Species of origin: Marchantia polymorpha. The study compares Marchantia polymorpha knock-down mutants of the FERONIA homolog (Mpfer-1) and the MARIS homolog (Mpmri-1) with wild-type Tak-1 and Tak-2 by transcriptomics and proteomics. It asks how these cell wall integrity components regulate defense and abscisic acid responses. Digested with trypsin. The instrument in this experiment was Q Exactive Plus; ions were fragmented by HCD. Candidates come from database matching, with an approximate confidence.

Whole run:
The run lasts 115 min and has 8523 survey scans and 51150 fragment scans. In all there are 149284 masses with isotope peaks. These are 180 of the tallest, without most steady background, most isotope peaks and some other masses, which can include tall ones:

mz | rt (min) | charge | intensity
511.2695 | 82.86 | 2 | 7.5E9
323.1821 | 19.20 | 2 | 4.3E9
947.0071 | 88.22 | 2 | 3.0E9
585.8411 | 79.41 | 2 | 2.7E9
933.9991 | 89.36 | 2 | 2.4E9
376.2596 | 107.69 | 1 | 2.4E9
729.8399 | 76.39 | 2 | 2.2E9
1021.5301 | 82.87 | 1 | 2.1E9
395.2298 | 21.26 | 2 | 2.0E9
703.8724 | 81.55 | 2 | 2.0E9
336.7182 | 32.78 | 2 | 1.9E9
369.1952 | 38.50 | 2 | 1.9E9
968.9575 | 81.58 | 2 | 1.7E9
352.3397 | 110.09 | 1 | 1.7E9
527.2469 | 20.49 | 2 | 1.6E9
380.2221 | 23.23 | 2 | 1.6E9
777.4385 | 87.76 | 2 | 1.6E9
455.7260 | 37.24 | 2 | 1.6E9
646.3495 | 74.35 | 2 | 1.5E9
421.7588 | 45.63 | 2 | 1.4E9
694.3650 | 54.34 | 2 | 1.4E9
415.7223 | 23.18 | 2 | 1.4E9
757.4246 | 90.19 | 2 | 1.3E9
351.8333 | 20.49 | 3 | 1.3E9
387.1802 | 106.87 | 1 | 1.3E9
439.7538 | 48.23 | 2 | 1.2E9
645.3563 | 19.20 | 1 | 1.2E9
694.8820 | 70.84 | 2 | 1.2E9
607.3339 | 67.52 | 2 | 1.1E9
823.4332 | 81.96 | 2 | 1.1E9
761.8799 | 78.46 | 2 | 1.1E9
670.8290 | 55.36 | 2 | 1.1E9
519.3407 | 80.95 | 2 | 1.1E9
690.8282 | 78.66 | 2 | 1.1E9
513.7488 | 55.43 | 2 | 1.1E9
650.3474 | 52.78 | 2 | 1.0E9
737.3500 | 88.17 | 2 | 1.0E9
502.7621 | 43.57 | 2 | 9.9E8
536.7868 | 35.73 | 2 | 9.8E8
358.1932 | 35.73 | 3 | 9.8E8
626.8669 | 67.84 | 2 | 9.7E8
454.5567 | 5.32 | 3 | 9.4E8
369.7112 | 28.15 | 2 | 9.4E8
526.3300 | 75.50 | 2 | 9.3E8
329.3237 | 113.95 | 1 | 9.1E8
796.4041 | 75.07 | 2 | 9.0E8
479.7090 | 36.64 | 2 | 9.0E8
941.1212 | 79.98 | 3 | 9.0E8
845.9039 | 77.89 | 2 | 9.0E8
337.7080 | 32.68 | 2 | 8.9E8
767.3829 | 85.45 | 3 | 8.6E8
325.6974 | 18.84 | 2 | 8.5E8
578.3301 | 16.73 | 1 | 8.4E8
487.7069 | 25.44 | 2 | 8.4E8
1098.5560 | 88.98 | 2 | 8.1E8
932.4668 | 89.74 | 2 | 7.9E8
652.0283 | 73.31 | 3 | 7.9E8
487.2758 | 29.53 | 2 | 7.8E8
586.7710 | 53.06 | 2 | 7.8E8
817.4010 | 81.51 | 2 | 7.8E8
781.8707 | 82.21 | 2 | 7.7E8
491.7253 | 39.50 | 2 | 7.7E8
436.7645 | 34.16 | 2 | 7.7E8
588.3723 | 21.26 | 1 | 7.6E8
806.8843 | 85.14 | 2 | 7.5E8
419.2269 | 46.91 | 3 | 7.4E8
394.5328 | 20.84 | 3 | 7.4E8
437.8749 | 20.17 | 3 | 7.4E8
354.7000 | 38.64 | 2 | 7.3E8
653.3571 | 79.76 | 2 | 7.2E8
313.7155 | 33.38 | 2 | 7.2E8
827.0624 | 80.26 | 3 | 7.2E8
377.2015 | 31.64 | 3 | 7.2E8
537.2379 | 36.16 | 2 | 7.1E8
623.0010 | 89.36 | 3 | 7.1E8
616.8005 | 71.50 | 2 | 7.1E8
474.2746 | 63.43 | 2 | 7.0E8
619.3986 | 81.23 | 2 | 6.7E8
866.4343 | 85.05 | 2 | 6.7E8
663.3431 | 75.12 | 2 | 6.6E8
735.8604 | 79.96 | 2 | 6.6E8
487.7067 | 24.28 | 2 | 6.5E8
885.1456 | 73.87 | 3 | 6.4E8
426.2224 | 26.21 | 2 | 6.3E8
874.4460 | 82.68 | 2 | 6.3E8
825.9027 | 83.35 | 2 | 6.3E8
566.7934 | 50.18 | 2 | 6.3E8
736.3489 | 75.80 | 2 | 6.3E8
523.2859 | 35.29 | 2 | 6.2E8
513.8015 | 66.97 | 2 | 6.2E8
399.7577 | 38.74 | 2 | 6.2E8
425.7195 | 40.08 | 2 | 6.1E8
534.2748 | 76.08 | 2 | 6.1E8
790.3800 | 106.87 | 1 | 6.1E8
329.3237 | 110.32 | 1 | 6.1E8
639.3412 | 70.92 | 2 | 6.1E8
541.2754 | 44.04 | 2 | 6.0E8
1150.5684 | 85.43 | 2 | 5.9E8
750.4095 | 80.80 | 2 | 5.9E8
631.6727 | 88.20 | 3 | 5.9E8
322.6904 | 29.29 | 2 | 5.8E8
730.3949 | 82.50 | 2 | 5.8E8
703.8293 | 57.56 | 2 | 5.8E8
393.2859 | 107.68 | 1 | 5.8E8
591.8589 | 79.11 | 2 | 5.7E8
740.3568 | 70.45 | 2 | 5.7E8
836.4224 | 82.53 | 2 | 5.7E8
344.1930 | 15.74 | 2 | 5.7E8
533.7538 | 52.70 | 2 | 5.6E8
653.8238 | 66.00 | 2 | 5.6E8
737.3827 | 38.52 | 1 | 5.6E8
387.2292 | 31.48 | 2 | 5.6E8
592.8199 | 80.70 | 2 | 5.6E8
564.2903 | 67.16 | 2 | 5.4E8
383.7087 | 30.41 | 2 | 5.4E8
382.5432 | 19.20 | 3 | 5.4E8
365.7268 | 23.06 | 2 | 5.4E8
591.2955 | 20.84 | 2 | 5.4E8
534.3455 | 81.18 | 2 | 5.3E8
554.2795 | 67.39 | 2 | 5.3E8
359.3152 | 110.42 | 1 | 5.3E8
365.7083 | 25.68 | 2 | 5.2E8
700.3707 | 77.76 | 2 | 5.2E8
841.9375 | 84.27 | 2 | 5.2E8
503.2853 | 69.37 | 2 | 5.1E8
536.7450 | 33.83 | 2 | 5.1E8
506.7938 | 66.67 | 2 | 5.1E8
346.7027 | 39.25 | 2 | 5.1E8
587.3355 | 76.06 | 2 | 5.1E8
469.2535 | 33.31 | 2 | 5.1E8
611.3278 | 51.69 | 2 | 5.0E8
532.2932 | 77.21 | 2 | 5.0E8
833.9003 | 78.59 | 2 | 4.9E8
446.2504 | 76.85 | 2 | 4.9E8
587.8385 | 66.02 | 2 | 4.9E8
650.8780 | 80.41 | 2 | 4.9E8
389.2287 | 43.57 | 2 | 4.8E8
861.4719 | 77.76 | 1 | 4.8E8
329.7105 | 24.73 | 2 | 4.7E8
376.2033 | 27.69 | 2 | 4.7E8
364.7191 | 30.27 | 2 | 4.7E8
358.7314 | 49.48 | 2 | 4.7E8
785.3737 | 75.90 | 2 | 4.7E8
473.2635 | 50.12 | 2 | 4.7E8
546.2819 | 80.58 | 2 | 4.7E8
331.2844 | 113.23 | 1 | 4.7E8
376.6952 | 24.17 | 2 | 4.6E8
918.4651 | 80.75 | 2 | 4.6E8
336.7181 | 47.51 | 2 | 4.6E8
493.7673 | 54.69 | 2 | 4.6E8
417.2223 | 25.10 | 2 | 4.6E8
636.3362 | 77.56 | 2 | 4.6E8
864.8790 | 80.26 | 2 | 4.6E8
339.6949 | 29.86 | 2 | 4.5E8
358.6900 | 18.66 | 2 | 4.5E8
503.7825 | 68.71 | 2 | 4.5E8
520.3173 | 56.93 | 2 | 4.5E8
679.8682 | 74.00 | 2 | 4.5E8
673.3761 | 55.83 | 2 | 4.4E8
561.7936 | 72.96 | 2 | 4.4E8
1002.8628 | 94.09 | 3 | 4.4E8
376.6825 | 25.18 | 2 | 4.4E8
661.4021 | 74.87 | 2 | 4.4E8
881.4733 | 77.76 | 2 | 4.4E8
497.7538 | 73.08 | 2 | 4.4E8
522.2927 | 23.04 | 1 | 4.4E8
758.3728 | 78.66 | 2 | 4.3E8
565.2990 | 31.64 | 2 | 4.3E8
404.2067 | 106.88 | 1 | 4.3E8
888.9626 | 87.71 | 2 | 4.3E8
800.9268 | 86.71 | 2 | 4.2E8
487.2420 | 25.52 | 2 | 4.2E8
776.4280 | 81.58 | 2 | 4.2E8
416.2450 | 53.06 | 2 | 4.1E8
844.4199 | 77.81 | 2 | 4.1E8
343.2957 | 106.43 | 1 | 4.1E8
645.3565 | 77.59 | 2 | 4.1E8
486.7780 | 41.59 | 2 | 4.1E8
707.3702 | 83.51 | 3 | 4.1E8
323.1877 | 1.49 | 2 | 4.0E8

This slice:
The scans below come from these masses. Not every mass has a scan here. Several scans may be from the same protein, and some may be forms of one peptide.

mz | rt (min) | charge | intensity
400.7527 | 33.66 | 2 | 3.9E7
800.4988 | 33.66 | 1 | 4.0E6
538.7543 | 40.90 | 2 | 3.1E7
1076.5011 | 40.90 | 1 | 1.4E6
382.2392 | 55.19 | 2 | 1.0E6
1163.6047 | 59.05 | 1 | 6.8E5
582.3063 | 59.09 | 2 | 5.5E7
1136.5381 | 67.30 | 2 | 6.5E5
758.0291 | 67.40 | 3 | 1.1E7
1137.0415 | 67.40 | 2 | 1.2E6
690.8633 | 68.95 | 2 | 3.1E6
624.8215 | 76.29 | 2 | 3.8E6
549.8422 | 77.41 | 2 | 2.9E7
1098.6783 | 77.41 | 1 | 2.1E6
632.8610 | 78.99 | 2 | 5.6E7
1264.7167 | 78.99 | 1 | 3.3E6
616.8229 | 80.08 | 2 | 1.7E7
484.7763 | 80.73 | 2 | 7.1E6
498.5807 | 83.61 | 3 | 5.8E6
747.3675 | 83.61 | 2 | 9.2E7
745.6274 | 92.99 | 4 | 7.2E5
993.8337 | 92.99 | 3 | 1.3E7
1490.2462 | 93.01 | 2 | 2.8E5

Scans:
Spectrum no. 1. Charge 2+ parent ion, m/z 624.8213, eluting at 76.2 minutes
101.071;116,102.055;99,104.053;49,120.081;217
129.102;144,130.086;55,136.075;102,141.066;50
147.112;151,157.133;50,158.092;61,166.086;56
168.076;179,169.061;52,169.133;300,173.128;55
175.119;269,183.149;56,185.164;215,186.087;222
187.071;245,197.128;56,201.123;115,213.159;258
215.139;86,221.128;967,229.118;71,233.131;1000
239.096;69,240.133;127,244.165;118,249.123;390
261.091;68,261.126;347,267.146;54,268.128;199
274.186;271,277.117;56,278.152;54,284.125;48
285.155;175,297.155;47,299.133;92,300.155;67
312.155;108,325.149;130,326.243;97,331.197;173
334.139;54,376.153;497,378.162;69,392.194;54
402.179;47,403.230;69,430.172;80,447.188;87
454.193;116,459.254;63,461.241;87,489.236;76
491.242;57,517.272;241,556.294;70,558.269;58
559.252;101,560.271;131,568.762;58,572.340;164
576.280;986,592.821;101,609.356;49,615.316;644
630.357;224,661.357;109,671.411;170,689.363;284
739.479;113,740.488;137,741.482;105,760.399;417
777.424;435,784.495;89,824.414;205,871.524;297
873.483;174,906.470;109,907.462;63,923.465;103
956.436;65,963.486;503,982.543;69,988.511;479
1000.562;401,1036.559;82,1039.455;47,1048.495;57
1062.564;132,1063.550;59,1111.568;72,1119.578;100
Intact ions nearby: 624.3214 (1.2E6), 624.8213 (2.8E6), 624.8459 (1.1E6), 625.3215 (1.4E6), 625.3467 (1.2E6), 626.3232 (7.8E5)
Candidate peptides: {"M[Oxidation]IDIALPSNMK": 0.99}
From: persulfide dioxygenase (Mp_1g25920, A0AAF6AUB9)
Fragment matches:
104.053 immonium M
129.102 y(1)-H2O
130.086 y(1)-NH3
147.112 y(1)
197.128 b(2)-CH4SO
233.131 a(2)
261.126 b(2)
278.152 y(2)
299.133 int PSN
300.155 int DIA
312.155 b(3)-CH4SO
376.153 b(3)
392.194 y(3)
430.172 int PSNM
461.241 a(4)
489.236 b(4)
558.269 y(5)-H2O
559.252 y(5)-NH3
560.271 b(5)
576.280 y(5)
592.821 precursor-CH4SO(2+)
609.356 b(6)-CH4SO
689.363 y(6)
760.399 y(7)
873.483 y(8)
988.511 y(9)
Likely also present: TFESLVLQSPK (2+, m/z 624.84): y(2) 244.165, b(2) 249.123, y(3) 331.197, b(3) 378.162, y(4) 459.254, y(5) 572.340, y(6) 671.411, y(7) 784.495, y(8) 871.524, y(9) 1000.562

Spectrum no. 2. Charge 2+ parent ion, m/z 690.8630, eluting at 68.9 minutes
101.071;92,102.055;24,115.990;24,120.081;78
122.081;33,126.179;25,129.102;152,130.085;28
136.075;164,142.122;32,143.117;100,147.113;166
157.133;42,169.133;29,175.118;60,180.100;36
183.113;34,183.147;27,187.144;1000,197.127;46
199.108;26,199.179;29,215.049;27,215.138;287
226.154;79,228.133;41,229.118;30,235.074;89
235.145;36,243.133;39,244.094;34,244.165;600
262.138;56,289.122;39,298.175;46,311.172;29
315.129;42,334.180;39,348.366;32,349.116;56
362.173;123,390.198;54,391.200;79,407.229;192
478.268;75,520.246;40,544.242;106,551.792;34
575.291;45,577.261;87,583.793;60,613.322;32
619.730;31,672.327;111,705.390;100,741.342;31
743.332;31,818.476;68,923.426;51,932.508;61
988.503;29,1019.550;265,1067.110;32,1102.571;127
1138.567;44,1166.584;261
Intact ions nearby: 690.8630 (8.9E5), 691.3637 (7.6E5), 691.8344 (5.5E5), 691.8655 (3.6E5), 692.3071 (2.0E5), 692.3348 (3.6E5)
Candidate peptides: {"TIM[Oxidation]SNLNLAYPK": 0.99}
From: persulfide dioxygenase (Mp_1g25920, A0AAF6AUB9)
Fragment matches:
129.102 y(1)-H2O
130.085 y(1)-NH3
136.075 immonium Y
147.113 y(1)
187.144 a(2)
197.127 b(2)-H2O
215.138 b(2)
226.154 y(2)-H2O
228.133 int NL
235.074 int M[Oxidation]S
244.165 y(2)
298.175 b(3)-CH4SO
334.180 a(3)
349.116 int M[Oxidation]SN
362.173 b(3)
390.198 y(3)-NH3
407.229 y(3)
478.268 y(4)
551.792 y(10)-CH4SO(2+)
575.291 y(10)-NH3(2+)
583.793 y(10)(2+)
705.390 y(6)
818.476 y(7)
932.508 y(8)
1019.550 y(9)
1166.584 y(10)

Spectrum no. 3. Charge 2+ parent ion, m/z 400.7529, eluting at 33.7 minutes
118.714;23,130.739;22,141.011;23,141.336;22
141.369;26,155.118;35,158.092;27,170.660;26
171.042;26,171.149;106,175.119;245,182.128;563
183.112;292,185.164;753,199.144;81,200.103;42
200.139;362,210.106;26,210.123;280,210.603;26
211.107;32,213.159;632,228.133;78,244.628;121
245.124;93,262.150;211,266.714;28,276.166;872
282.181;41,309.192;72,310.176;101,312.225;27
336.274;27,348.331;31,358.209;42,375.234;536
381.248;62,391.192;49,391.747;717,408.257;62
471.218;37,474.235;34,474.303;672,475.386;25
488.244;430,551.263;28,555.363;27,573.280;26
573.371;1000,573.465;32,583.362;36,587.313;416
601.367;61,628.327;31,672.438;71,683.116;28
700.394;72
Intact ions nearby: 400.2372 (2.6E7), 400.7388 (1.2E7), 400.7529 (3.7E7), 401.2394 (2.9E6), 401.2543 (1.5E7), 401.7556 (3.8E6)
Candidate peptides: {"QVVVISR": 0.99}
From: Eukaryotic translation initiation factor 3 subunit M (AXG93_4123s1330, A0A176WJM5)
Fragment matches:
158.092 y(1)-NH3
171.149 int VV-CO
175.119 y(1)
199.144 int VV
200.139 a(2)
210.123 b(2)-H2O
211.107 b(2)-NH3
228.133 b(2)
245.124 y(2)-NH3
262.150 y(2)
309.192 b(3)-H2O
310.176 b(3)-NH3
358.209 y(3)-NH3
375.234 y(3)
391.747 precursor-H2O(2+)
408.257 b(4)-H2O
474.303 y(4)
555.363 y(5)-H2O
573.371 y(5)
672.438 y(6)
Likely also present: VIVPDTR (2+, m/z 400.24): b(2) 213.159, y(2) 276.166, b(3) 312.225, y(3) 391.192, y(4) 488.244, y(5) 587.313, y(6) 700.394

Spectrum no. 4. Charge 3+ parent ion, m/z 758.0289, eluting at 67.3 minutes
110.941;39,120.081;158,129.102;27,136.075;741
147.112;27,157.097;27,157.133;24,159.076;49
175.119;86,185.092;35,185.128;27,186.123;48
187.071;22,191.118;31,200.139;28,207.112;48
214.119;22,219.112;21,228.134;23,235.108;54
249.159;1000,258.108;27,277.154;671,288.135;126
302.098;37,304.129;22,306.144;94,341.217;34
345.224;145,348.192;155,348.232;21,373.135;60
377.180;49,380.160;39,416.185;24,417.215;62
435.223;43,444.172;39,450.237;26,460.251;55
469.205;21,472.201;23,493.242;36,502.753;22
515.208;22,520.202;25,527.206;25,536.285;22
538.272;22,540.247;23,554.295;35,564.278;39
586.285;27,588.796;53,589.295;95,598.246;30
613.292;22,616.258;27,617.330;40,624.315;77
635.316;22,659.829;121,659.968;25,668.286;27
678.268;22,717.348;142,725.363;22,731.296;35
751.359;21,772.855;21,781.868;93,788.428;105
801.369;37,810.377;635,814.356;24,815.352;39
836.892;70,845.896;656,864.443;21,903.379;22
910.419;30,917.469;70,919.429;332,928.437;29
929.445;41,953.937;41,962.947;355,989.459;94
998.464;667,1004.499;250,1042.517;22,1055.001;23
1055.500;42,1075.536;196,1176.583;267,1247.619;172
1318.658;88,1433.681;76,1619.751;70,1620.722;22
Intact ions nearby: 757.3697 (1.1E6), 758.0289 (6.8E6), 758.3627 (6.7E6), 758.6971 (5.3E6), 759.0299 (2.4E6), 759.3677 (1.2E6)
Candidate peptides: {"YLASFAGEDAATASEAKEDAVR": 0.99}
From: Eukaryotic translation initiation factor 3 subunit M (AXG93_4123s1330, A0A176WJM5)
Fragment matches:
120.081 immonium F
136.075 immonium Y
157.133 int LA-CO
159.076 int AS
175.119 y(1)
185.128 int LA
187.071 int GE
191.118 int FA-CO
200.139 int AK
207.112 int SF-CO
219.112 int FA
235.108 int SF
249.159 a(2)
258.108 int AGE
277.154 b(2)
288.135 int ASF-H2O
302.098 int GED
306.144 int ASF
345.224 y(3)
348.192 b(3)
373.135 int AGED
377.180 int ASFA
417.215 b(4)-H2O
435.223 b(4)
460.251 y(4)
502.753 y(9)(2+)
538.272 y(10)(2+)
564.278 b(5)-H2O
588.796 y(11)(2+)
589.295 y(5)
624.315 y(12)(2+)
635.316 b(6)-H2O
659.829 y(13)(2+)
717.348 y(14)(2+)
772.855 y(15)-H2O(2+)
781.868 y(15)(2+)
788.428 y(7)
801.369 y(16)-H2O(2+)
810.377 y(16)(2+)
836.892 y(17)-H2O(2+)
845.896 y(17)(2+)
910.419 y(18)-H2O(2+)
917.469 y(8)
919.429 y(18)(2+)
953.937 y(19)-H2O(2+)
962.947 y(19)(2+)
989.459 y(20)-H2O(2+)
998.464 y(20)(2+)
1004.499 y(9)
1055.001 y(21)(2+)
1055.500 y(21)(2+) M+1
1075.536 y(10)
1176.583 y(11)
1247.619 y(12)
1318.658 y(13)
1433.681 y(14)
1619.751 y(16)

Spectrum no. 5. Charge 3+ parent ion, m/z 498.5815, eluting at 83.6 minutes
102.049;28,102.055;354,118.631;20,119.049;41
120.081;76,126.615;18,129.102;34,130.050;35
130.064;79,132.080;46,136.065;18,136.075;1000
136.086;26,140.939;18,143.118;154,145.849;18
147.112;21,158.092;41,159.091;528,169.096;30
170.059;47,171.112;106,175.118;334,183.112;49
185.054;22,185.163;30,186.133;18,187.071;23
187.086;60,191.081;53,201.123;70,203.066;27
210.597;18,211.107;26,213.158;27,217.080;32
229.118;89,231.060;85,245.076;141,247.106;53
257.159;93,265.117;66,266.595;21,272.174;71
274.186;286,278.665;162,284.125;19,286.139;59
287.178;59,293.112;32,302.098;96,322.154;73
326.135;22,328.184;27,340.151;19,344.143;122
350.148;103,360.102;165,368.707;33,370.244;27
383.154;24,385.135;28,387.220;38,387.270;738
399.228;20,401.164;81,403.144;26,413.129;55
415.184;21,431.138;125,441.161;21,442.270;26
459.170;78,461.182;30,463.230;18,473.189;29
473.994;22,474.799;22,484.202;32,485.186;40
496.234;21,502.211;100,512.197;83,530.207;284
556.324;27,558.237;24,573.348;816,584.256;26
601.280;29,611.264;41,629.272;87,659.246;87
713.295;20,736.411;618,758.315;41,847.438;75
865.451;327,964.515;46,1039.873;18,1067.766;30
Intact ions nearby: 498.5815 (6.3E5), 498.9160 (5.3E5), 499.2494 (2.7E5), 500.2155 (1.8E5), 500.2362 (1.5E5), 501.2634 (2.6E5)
Candidate peptides: {"VADDEVEYWIVR": 0.99}
From: Eukaryotic translation initiation factor 3 subunit M (AXG93_4123s1330, A0A176WJM5)
Fragment matches:
102.055 immonium E
136.075 immonium Y
143.118 a(2)
158.092 y(1)-NH3
159.091 immonium W
171.112 b(2)
175.118 y(1)
185.163 int IV-CO
187.071 int AD
201.123 int EV-CO
203.066 int DD-CO
211.107 int EV-H2O
213.158 int IV
217.080 int DE-CO
229.118 int EV
231.060 int DD
245.076 int DE
257.159 y(2)-NH3
265.117 int EY-CO
274.186 y(2)
278.665 y(4)-NH3(2+)
286.139 b(3)
287.178 y(4)(2+)
293.112 int EY
302.098 int ADD
322.154 int YW-CO
326.135 int DEV-H2O
344.143 int DEV
350.148 int YW
360.102 int DDE
368.707 y(5)(2+)
370.244 y(3)-NH3
383.154 b(4)-H2O
387.270 y(3)
401.164 b(4)
431.138 int ADDE
459.170 int DDEV
463.230 int YWI
473.189 int DEVE
502.211 a(5)
512.197 b(5)-H2O
530.207 b(5)
556.324 y(4)-NH3
573.348 y(4)
601.280 a(6)
611.264 b(6)-H2O
629.272 b(6)
736.411 y(5)
758.315 b(7)
847.438 y(6)-H2O
865.451 y(6)
964.515 y(7)

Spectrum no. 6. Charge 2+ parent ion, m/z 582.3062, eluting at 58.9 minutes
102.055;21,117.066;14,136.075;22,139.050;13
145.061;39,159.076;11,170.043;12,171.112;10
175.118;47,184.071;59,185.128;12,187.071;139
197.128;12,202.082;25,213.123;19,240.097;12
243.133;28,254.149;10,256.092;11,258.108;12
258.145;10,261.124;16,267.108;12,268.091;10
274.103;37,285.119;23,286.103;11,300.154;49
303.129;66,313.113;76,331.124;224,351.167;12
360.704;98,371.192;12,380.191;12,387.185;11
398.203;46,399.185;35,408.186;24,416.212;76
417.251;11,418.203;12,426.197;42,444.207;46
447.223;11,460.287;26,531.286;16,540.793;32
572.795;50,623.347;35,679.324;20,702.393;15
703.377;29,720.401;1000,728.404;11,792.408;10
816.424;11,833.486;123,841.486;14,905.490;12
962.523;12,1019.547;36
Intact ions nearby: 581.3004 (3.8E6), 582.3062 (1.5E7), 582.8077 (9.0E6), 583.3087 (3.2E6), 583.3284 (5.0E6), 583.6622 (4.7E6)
Candidate peptides: {"GSGEIPYSVVR": 0.99}
From: Eukaryotic translation initiation factor 3 subunit M (AXG93_4123s1330, A0A176WJM5)
Fragment matches:
102.055 immonium E
117.066 a(2)
136.075 immonium Y
145.061 b(2)
159.076 int GE-CO
175.118 y(1)
184.071 b(3)-H2O
187.071 int GE
202.082 b(3)
243.133 int EI
256.092 int SGE-H2O
261.124 int PY
274.103 int SGE
300.154 int GEI
303.129 a(4)
313.113 b(4)-H2O
331.124 b(4)
360.704 y(6)(2+)
387.185 int SGEI
416.212 a(5)
426.197 b(5)-H2O
444.207 b(5)
447.223 int PYSV
460.287 y(4)
623.347 y(5)
702.393 y(6)-H2O
703.377 y(6)-NH3
720.401 y(6)
833.486 y(7)
962.523 y(8)
1019.547 y(9)

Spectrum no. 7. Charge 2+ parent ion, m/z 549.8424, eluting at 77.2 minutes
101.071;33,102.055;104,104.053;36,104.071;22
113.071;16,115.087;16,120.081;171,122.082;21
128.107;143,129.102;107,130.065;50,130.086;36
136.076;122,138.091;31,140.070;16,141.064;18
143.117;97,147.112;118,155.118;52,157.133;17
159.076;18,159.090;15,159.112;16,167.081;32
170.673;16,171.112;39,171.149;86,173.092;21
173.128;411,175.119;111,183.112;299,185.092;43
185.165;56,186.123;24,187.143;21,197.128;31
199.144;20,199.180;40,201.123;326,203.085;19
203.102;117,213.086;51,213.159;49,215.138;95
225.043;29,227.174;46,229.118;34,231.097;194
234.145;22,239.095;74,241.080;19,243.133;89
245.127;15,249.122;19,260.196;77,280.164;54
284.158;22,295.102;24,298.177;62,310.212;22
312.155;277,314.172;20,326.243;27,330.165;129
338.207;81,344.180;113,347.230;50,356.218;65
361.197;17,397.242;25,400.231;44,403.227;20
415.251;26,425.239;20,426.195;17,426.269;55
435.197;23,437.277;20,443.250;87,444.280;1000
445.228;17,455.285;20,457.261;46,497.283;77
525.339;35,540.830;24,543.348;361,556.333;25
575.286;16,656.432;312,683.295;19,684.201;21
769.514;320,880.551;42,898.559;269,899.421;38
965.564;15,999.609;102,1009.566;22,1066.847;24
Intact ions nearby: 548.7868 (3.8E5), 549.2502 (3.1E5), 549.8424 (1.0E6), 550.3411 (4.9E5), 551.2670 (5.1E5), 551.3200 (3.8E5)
Candidate peptides: {"VTELIVPSLK": 0.99}
From: Eukaryotic translation initiation factor 3 subunit M (AXG93_4123s1330, A0A176WJM5)
Fragment matches:
102.055 immonium E
129.102 y(1)-H2O
130.086 y(1)-NH3
147.112 y(1)
167.081 int PS-H2O
173.128 a(2)
183.112 b(2)-H2O
185.092 int PS
185.165 int IV-CO
197.128 int VP
199.180 int LI-CO
201.123 b(2)
203.102 int TE-CO
213.086 int TE-H2O
213.159 int IV
215.138 int EL-CO
227.174 int LI
231.097 int TE
243.133 int EL
260.196 y(2)
280.164 int PSL-H2O
284.158 int VPS
298.177 int PSL
310.212 int IVP
312.155 b(3)-H2O
326.243 int LIV
330.165 b(3)
338.207 int ELI-H2O
344.180 int TEL
347.230 y(3)
356.218 int ELI
397.242 int IVPS
415.251 a(4)
425.239 b(4)-H2O
426.269 y(4)-H2O
443.250 b(4)
444.280 y(4)
455.285 int ELIV
457.261 int TELI
525.339 y(5)-H2O
543.348 y(5)
556.333 b(5)
656.432 y(6)
769.514 y(7)
880.551 y(8)-H2O
898.559 y(8)
999.609 y(9)

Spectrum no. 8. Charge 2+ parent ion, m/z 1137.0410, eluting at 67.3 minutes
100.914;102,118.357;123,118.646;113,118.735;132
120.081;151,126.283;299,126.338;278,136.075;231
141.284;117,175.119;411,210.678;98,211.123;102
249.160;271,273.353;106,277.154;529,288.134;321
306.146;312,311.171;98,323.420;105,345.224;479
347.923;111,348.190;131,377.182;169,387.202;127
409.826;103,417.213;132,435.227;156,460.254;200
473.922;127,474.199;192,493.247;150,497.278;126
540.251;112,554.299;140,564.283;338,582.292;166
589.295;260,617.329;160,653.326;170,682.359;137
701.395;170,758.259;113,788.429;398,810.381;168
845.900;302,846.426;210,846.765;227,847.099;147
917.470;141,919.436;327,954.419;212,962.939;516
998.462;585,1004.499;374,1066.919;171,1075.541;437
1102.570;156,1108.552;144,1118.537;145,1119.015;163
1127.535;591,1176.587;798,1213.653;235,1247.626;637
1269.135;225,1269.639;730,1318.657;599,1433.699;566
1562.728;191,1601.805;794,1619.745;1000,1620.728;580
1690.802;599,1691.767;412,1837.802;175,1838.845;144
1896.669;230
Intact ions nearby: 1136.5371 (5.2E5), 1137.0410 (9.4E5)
Candidate peptides: {"YLASFAGEDAATASEAKEDAVR isolated at M+1": 0.99}
From: Eukaryotic translation initiation factor 3 subunit M (AXG93_4123s1330, A0A176WJM5)
Fragment matches:
120.081 immonium F
136.075 immonium Y
175.119 y(1)
249.160 a(2)
277.154 b(2)
288.134 int ASF-H2O
306.146 int ASF
345.224 y(3)
348.190 b(3)
377.182 int ASFA
417.213 b(4)-H2O
435.227 b(4)
460.254 y(4)
554.299 a(5)
564.283 b(5)-H2O
582.292 b(5)
589.295 y(5)
653.326 b(6)
788.429 y(7)
810.381 y(16)(2+)
845.900 y(17)(2+)
917.470 y(8)
919.436 y(18)(2+)
954.419 b(9)
962.939 y(19)(2+)
998.462 y(20)(2+)
1004.499 y(9)
1075.541 y(10)
1127.535 precursor-H2O(2+)
1176.587 y(11)
1247.626 y(12)
1318.657 y(13)
1433.699 y(14)
1562.728 y(15)
1619.745 y(16)
1690.802 y(17)

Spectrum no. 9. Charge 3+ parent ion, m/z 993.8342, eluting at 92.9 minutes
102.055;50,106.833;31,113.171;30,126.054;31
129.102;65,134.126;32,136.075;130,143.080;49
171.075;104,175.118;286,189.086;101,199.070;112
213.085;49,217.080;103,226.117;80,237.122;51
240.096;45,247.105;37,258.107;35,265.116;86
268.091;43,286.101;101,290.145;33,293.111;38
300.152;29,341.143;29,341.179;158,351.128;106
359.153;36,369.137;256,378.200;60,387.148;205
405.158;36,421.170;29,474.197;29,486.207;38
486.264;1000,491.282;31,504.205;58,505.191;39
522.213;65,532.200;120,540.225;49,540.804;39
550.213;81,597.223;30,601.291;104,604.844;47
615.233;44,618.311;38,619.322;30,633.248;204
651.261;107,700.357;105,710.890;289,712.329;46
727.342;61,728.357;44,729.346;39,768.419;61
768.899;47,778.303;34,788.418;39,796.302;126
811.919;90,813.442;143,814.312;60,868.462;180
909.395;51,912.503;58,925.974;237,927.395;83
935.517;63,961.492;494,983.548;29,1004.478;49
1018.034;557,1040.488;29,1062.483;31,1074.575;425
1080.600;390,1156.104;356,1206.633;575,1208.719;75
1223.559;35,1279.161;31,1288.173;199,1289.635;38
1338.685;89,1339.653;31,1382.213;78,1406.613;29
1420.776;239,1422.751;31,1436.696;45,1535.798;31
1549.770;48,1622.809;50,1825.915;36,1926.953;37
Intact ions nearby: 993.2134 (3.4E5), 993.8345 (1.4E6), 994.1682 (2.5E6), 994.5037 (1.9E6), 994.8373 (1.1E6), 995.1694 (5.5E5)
Candidate peptides: {"ESSTYTYLLADLSDPDKPAVLVDPVDR": 0.99}
From: persulfide dioxygenase (Mp_1g25920, A0AAF6AUB9)
Fragment matches:
102.055 a(1)
136.075 immonium Y
175.118 y(1)
189.086 a(2)
199.070 b(2)-H2O
213.085 int DP
217.080 b(2)
237.122 int TY-CO
247.105 int TY-H2O
265.116 int TY
286.101 b(3)-H2O
290.145 y(2)
300.152 int LAD
341.179 int PDK
378.200 int TYL
387.148 b(4)-H2O
405.158 b(4)
486.264 y(4)
491.282 int TYLL
540.804 y(10)(2+)
550.213 b(5)-H2O
601.291 y(5)
604.844 y(11)(2+)
651.261 b(6)-H2O
700.357 y(6)
710.890 y(13)(2+)
811.919 y(15)(2+)
813.442 y(7)
814.312 b(7)-H2O
868.462 y(16)(2+)
912.503 y(8)
925.974 y(17)(2+)
927.395 b(8)-H2O
961.492 y(18)(2+)
983.548 y(9)
1018.034 y(19)(2+)
1040.488 b(9)-H2O
1074.575 y(20)(2+)
1080.600 y(10)
1156.104 y(21)(2+)
1206.633 y(22)(2+)
1279.161 y(23)-H2O(2+)
1288.173 y(23)(2+)
1338.685 y(24)(2+)
1382.213 y(25)(2+)
1420.776 y(13)
1535.798 y(14)

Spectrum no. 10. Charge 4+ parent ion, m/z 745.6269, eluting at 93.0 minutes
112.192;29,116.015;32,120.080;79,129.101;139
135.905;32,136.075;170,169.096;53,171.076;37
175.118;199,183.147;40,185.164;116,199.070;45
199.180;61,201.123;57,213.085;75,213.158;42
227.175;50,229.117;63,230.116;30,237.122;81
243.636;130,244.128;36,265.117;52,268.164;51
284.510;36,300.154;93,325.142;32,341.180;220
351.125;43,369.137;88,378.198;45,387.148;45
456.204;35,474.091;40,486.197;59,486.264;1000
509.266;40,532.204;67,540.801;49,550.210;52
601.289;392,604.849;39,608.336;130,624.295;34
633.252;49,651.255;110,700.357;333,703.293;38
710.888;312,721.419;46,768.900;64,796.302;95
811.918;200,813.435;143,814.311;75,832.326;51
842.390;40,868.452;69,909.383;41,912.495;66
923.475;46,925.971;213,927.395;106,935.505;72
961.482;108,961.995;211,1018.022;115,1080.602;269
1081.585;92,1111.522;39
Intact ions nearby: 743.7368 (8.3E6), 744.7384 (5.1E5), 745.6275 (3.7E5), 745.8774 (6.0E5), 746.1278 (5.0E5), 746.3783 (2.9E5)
Same neutral mass as scan 9, at another charge and at about the same time. Recurring here: scan 9's y(10)(2+), y(11)(2+), y(13)(2+), y(15)(2+), y(16)(2+), y(17)(2+), y(18)(2+) and y(19)(2+).
Candidate peptides: {"ESSTYTYLLADLSDPDKPAVLVDPVDR": 0.99}
From: persulfide dioxygenase (Mp_1g25920, A0AAF6AUB9)
Fragment matches:
136.075 immonium Y
169.096 int PA
175.118 y(1)
185.164 int VL-CO
199.070 b(2)-H2O
199.180 int LL-CO
201.123 int LS
213.085 int DP
213.158 int VL
227.175 int LL
229.117 int DL
237.122 int TY-CO
243.636 y(4)(2+)
244.128 int DK
265.117 int TY
268.164 int PAV
300.154 int LAD
341.180 int PDK
378.198 int TYL
387.148 b(4)-H2O
456.204 int DPDK
486.264 y(4)
509.266 int PDKPA
540.801 y(10)(2+)
550.210 b(5)-H2O
601.289 y(5)
604.849 y(11)(2+)
608.336 int PDKPAV
651.255 b(6)-H2O
700.357 y(6)
710.888 y(13)(2+)
811.918 y(15)(2+)
813.435 y(7)
814.311 b(7)-H2O
832.326 b(7)
868.452 y(16)(2+)
912.495 y(8)
925.971 y(17)(2+)
927.395 b(8)-H2O
961.482 y(18)(2+)
1018.022 y(19)(2+)
1080.602 y(10)
1111.522 b(10)-H2O

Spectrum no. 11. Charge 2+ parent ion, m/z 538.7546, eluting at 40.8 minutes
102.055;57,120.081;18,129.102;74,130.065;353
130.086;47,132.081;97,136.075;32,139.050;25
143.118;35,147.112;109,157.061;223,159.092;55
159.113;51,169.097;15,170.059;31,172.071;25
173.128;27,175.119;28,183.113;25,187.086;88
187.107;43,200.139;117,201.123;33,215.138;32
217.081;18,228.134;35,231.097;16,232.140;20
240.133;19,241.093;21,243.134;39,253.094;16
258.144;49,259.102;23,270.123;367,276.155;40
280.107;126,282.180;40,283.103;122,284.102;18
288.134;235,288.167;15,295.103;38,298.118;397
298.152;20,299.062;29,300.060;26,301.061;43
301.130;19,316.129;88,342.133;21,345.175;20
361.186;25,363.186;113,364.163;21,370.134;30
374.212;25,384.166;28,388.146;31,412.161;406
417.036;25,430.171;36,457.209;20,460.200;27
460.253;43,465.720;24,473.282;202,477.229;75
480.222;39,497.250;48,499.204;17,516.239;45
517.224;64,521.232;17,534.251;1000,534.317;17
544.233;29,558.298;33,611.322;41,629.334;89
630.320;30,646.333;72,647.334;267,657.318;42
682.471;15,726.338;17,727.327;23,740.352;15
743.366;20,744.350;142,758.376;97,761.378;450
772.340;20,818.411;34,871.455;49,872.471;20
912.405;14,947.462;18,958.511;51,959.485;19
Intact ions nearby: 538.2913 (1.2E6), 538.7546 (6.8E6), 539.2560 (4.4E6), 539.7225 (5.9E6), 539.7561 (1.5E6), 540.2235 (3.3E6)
Candidate peptides: {"EWNIGNSEK": 0.99}
From: Eukaryotic translation initiation factor 3 subunit M (AXG93_4123s1330, A0A176WJM5)
Fragment matches:
102.055 a(1)
129.102 y(1)-H2O
130.086 y(1)-NH3
147.112 y(1)
159.092 immonium W
172.071 int GN
200.139 int NI-CO
217.081 int SE
228.134 int NI
241.093 int GNS-H2O
258.144 y(2)-H2O
259.102 int GNS
276.155 y(2)
288.134 a(2)
298.118 b(2)-H2O
301.130 int WN
316.129 b(2)
345.175 y(3)-H2O
363.186 y(3)
388.146 int GNSE
412.161 b(3)-H2O
430.171 b(3)
460.200 y(4)-NH3
465.720 y(8)-NH3(2+)
477.229 y(4)
516.239 y(5)-H2O
517.224 y(5)-NH3
534.251 y(5)
647.334 y(6)
743.366 y(7)-H2O
744.350 y(7)-NH3
761.378 y(7)
947.462 y(8)

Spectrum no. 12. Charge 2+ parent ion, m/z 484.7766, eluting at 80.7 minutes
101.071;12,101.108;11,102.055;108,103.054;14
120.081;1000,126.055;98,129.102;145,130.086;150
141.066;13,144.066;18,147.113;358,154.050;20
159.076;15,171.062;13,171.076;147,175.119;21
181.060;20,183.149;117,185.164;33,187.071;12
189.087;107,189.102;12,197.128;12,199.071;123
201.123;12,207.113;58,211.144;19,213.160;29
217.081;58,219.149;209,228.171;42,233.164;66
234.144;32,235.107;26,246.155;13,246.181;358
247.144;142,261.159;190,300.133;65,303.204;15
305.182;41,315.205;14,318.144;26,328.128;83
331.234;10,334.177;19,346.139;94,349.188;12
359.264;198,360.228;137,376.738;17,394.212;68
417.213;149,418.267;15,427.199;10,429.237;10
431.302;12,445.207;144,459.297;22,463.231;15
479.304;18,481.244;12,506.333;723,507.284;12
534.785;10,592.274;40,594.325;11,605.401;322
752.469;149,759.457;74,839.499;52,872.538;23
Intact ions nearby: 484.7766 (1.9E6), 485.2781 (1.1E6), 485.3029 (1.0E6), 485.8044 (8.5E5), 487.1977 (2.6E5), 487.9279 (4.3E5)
Candidate peptides: {"ESFVFLVK": 0.99}
From: Eukaryotic translation initiation factor 3 subunit M (AXG93_4123s1330, A0A176WJM5)
Fragment matches:
101.108 immonium K
102.055 a(1)
120.081 immonium F
129.102 y(1)-H2O
130.086 y(1)-NH3
147.113 y(1)
185.164 int LV-CO
189.087 a(2)
199.071 b(2)-H2O
207.113 int SF-CO
213.160 int LV
217.081 b(2)
219.149 int FV-CO
228.171 y(2)-H2O
233.164 int FL-CO
235.107 int SF
246.181 y(2)
247.144 int FV
261.159 int FL
303.204 y(5)(2+)
334.177 int SFV
346.139 b(3)-H2O
359.264 y(3)
360.228 int VFL
376.738 y(6)(2+)
394.212 int FVF
445.207 b(4)-H2O
459.297 int VFLV
481.244 int SFVF
506.333 y(4)
592.274 b(5)-H2O
605.401 y(5)
752.469 y(6)
839.499 y(7)

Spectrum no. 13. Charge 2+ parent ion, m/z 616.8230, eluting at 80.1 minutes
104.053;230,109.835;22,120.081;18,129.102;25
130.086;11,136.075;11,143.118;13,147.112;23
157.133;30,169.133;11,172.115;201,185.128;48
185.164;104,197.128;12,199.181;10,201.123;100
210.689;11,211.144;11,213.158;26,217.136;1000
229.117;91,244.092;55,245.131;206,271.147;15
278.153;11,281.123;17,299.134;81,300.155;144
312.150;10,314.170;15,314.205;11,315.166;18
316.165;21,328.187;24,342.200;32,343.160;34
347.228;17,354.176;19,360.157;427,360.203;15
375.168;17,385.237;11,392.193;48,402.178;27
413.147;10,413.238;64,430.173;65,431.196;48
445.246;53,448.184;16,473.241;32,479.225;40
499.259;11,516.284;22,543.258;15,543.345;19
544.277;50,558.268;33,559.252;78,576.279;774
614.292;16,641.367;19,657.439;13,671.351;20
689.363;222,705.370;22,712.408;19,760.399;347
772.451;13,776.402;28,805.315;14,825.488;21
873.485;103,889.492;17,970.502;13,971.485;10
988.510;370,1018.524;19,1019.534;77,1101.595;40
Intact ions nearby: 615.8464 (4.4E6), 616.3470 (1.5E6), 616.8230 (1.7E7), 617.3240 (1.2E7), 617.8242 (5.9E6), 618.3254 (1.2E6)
Relative to scan 1, this peptide measures about 16.00 Da lighter. The peaks in common include that scan's y(1), y(2), y(3), y(5), y(6), y(7), y(8) and y(9). Moved by the same mass: that scan's b(2) to 245.131, b(3) to 360.157, b(4) to 473.241, b(5) to 544.277.
Candidate peptides: {"MIDIALPSNMK": 0.99}
From: persulfide dioxygenase (Mp_1g25920, A0AAF6AUB9)
Fragment matches:
104.053 immonium M
129.102 y(1)-H2O
130.086 y(1)-NH3
147.112 y(1)
157.133 int IA-CO
185.128 int IA
201.123 int ID-CO
211.144 int LP
217.136 a(2)
229.117 int ID
245.131 b(2)
278.153 y(2)
281.123 int PSN-H2O
299.134 int PSN
300.155 int DIA
342.200 int IDI
360.157 b(3)
375.168 y(3)-NH3
392.193 y(3)
413.238 int IDIA
430.173 int PSNM
445.246 a(4)
473.241 b(4)
479.225 y(4)
516.284 a(5)
544.277 b(5)
558.268 y(5)-H2O
559.252 y(5)-NH3
576.279 y(5)
671.351 y(6)-H2O
689.363 y(6)
760.399 y(7)
873.485 y(8)
970.502 y(9)-H2O
971.485 y(9)-NH3
988.510 y(9)
1101.595 y(10)

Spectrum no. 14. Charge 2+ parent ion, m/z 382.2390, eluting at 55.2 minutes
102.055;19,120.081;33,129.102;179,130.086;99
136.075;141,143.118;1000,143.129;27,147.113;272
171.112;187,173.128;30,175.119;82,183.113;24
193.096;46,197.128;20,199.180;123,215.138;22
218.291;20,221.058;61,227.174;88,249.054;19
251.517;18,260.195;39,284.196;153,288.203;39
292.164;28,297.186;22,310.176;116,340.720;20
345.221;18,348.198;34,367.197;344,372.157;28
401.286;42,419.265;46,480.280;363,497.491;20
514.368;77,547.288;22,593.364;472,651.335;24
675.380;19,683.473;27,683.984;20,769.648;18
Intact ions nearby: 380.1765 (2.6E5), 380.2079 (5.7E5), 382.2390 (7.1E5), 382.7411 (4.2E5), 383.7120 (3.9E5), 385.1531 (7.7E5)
Candidate peptides: {"GIILGYK": 0.98}
From: Uncharacterized protein (Mp_1g11470, A0AAF6AP08)
Fragment matches:
129.102 y(1)-H2O
130.086 y(1)-NH3
136.075 immonium Y
143.118 a(2)
147.113 y(1)
171.112 b(2)
199.180 int II-CO
227.174 int II
284.196 b(3)
292.164 y(2)-H2O
297.186 y(5)(2+)
310.176 y(2)
367.197 y(3)
480.280 y(4)
593.364 y(5)

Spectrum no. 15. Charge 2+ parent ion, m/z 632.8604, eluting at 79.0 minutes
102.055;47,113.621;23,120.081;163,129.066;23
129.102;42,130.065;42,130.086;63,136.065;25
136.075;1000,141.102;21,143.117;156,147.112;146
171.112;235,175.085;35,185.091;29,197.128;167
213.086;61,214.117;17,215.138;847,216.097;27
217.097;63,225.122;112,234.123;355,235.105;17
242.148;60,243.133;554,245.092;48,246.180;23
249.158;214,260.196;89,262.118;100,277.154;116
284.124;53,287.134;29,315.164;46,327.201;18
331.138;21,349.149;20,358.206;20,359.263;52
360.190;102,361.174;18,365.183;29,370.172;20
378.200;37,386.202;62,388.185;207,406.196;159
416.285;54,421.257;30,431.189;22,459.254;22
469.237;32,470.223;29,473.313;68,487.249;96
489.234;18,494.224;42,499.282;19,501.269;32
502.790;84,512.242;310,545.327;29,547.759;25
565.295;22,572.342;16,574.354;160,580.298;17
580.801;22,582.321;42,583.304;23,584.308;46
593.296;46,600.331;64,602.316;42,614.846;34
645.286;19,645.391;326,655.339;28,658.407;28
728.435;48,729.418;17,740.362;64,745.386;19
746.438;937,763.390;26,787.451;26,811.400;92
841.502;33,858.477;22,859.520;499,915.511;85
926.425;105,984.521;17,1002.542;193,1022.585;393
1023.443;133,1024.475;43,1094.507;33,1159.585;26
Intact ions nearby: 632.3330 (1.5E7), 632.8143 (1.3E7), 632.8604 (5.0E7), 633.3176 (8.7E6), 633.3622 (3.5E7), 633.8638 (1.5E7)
Candidate peptides: {"ELYLTATNVLK": 0.99}
From: Eukaryotic translation initiation factor 3 subunit M (AXG93_4123s1330, A0A176WJM5)
Fragment matches:
102.055 a(1)
129.102 y(1)-H2O
130.086 y(1)-NH3
136.075 immonium Y
147.112 y(1)
214.117 int NV
215.138 a(2)
216.097 int TN
225.122 b(2)-H2O
243.133 b(2)
249.158 int LY-CO
260.196 y(2)
277.154 int LY
287.134 int ATN
315.164 int TNV
327.201 int NVL
359.263 y(3)
378.200 a(3)
386.202 int ATNV
388.185 b(3)-H2O
406.196 b(3)
421.257 y(8)-H2O(2+)
501.269 b(4)-H2O
502.790 y(9)-H2O(2+)
574.354 y(5)
602.316 b(5)-H2O
645.391 y(6)
728.435 y(7)-H2O
729.418 y(7)-NH3
746.438 y(7)
859.520 y(8)
1022.585 y(9)

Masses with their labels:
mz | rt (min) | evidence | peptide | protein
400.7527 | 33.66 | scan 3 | QVVVISR | Eukaryotic translation initiation factor 3 subunit M (A0A176WJM5)
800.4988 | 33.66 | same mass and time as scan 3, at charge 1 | QVVVISR | Eukaryotic translation initiation factor 3 subunit M (A0A176WJM5)
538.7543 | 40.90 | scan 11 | EWNIGNSEK | Eukaryotic translation initiation factor 3 subunit M (A0A176WJM5)
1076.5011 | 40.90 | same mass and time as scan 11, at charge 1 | EWNIGNSEK | Eukaryotic translation initiation factor 3 subunit M (A0A176WJM5)
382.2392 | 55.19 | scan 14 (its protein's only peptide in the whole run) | GIILGYK | Uncharacterized protein (A0AAF6AP08) (rests on one peptide)
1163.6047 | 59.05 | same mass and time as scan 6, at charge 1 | GSGEIPYSVVR | Eukaryotic translation initiation factor 3 subunit M (A0A176WJM5)
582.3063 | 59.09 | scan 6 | GSGEIPYSVVR | Eukaryotic translation initiation factor 3 subunit M (A0A176WJM5)
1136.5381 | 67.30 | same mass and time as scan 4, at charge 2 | YLASFAGEDAATASEAKEDAVR | Eukaryotic translation initiation factor 3 subunit M (A0A176WJM5)
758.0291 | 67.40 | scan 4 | YLASFAGEDAATASEAKEDAVR | Eukaryotic translation initiation factor 3 subunit M (A0A176WJM5)
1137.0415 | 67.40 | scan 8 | YLASFAGEDAATASEAKEDAVR isolated at M+1 | Eukaryotic translation initiation factor 3 subunit M (A0A176WJM5)
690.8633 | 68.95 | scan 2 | TIM[Oxidation]SNLNLAYPK | persulfide dioxygenase (A0AAF6AUB9)
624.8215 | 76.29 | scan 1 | M[Oxidation]IDIALPSNMK | persulfide dioxygenase (A0AAF6AUB9)
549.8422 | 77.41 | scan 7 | VTELIVPSLK | Eukaryotic translation initiation factor 3 subunit M (A0A176WJM5)
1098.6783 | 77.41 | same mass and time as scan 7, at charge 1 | VTELIVPSLK | Eukaryotic translation initiation factor 3 subunit M (A0A176WJM5)
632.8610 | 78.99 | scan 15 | ELYLTATNVLK | Eukaryotic translation initiation factor 3 subunit M (A0A176WJM5)
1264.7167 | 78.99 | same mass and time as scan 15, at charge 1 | ELYLTATNVLK | Eukaryotic translation initiation factor 3 subunit M (A0A176WJM5)
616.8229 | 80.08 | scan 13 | MIDIALPSNMK | persulfide dioxygenase (A0AAF6AUB9)
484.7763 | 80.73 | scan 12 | ESFVFLVK | Eukaryotic translation initiation factor 3 subunit M (A0A176WJM5)
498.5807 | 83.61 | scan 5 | VADDEVEYWIVR | Eukaryotic translation initiation factor 3 subunit M (A0A176WJM5)
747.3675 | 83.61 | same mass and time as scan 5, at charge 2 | VADDEVEYWIVR | Eukaryotic translation initiation factor 3 subunit M (A0A176WJM5)
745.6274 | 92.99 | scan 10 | ESSTYTYLLADLSDPDKPAVLVDPVDR | persulfide dioxygenase (A0AAF6AUB9)
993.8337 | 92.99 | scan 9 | ESSTYTYLLADLSDPDKPAVLVDPVDR | persulfide dioxygenase (A0AAF6AUB9)
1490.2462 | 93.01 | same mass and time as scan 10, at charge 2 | ESSTYTYLLADLSDPDKPAVLVDPVDR | persulfide dioxygenase (A0AAF6AUB9)

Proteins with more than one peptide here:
- Scans 1, 2, 9, 10 and 13: 3 peptides of persulfide dioxygenase (Mp_1g25920, A0AAF6AUB9). These scans cover residues 100-126 and 300-322 of its 337 residues.
- Scans 3, 4, 5, 6, 7, 8, 11, 12 and 15: 8 peptides of Eukaryotic translation initiation factor 3 subunit M (AXG93_4123s1330, A0A176WJM5). These scans cover residues 205-214, 222-230, 232-242, 250-279, 365-375, 380-391 and 407-413 of its 464 residues.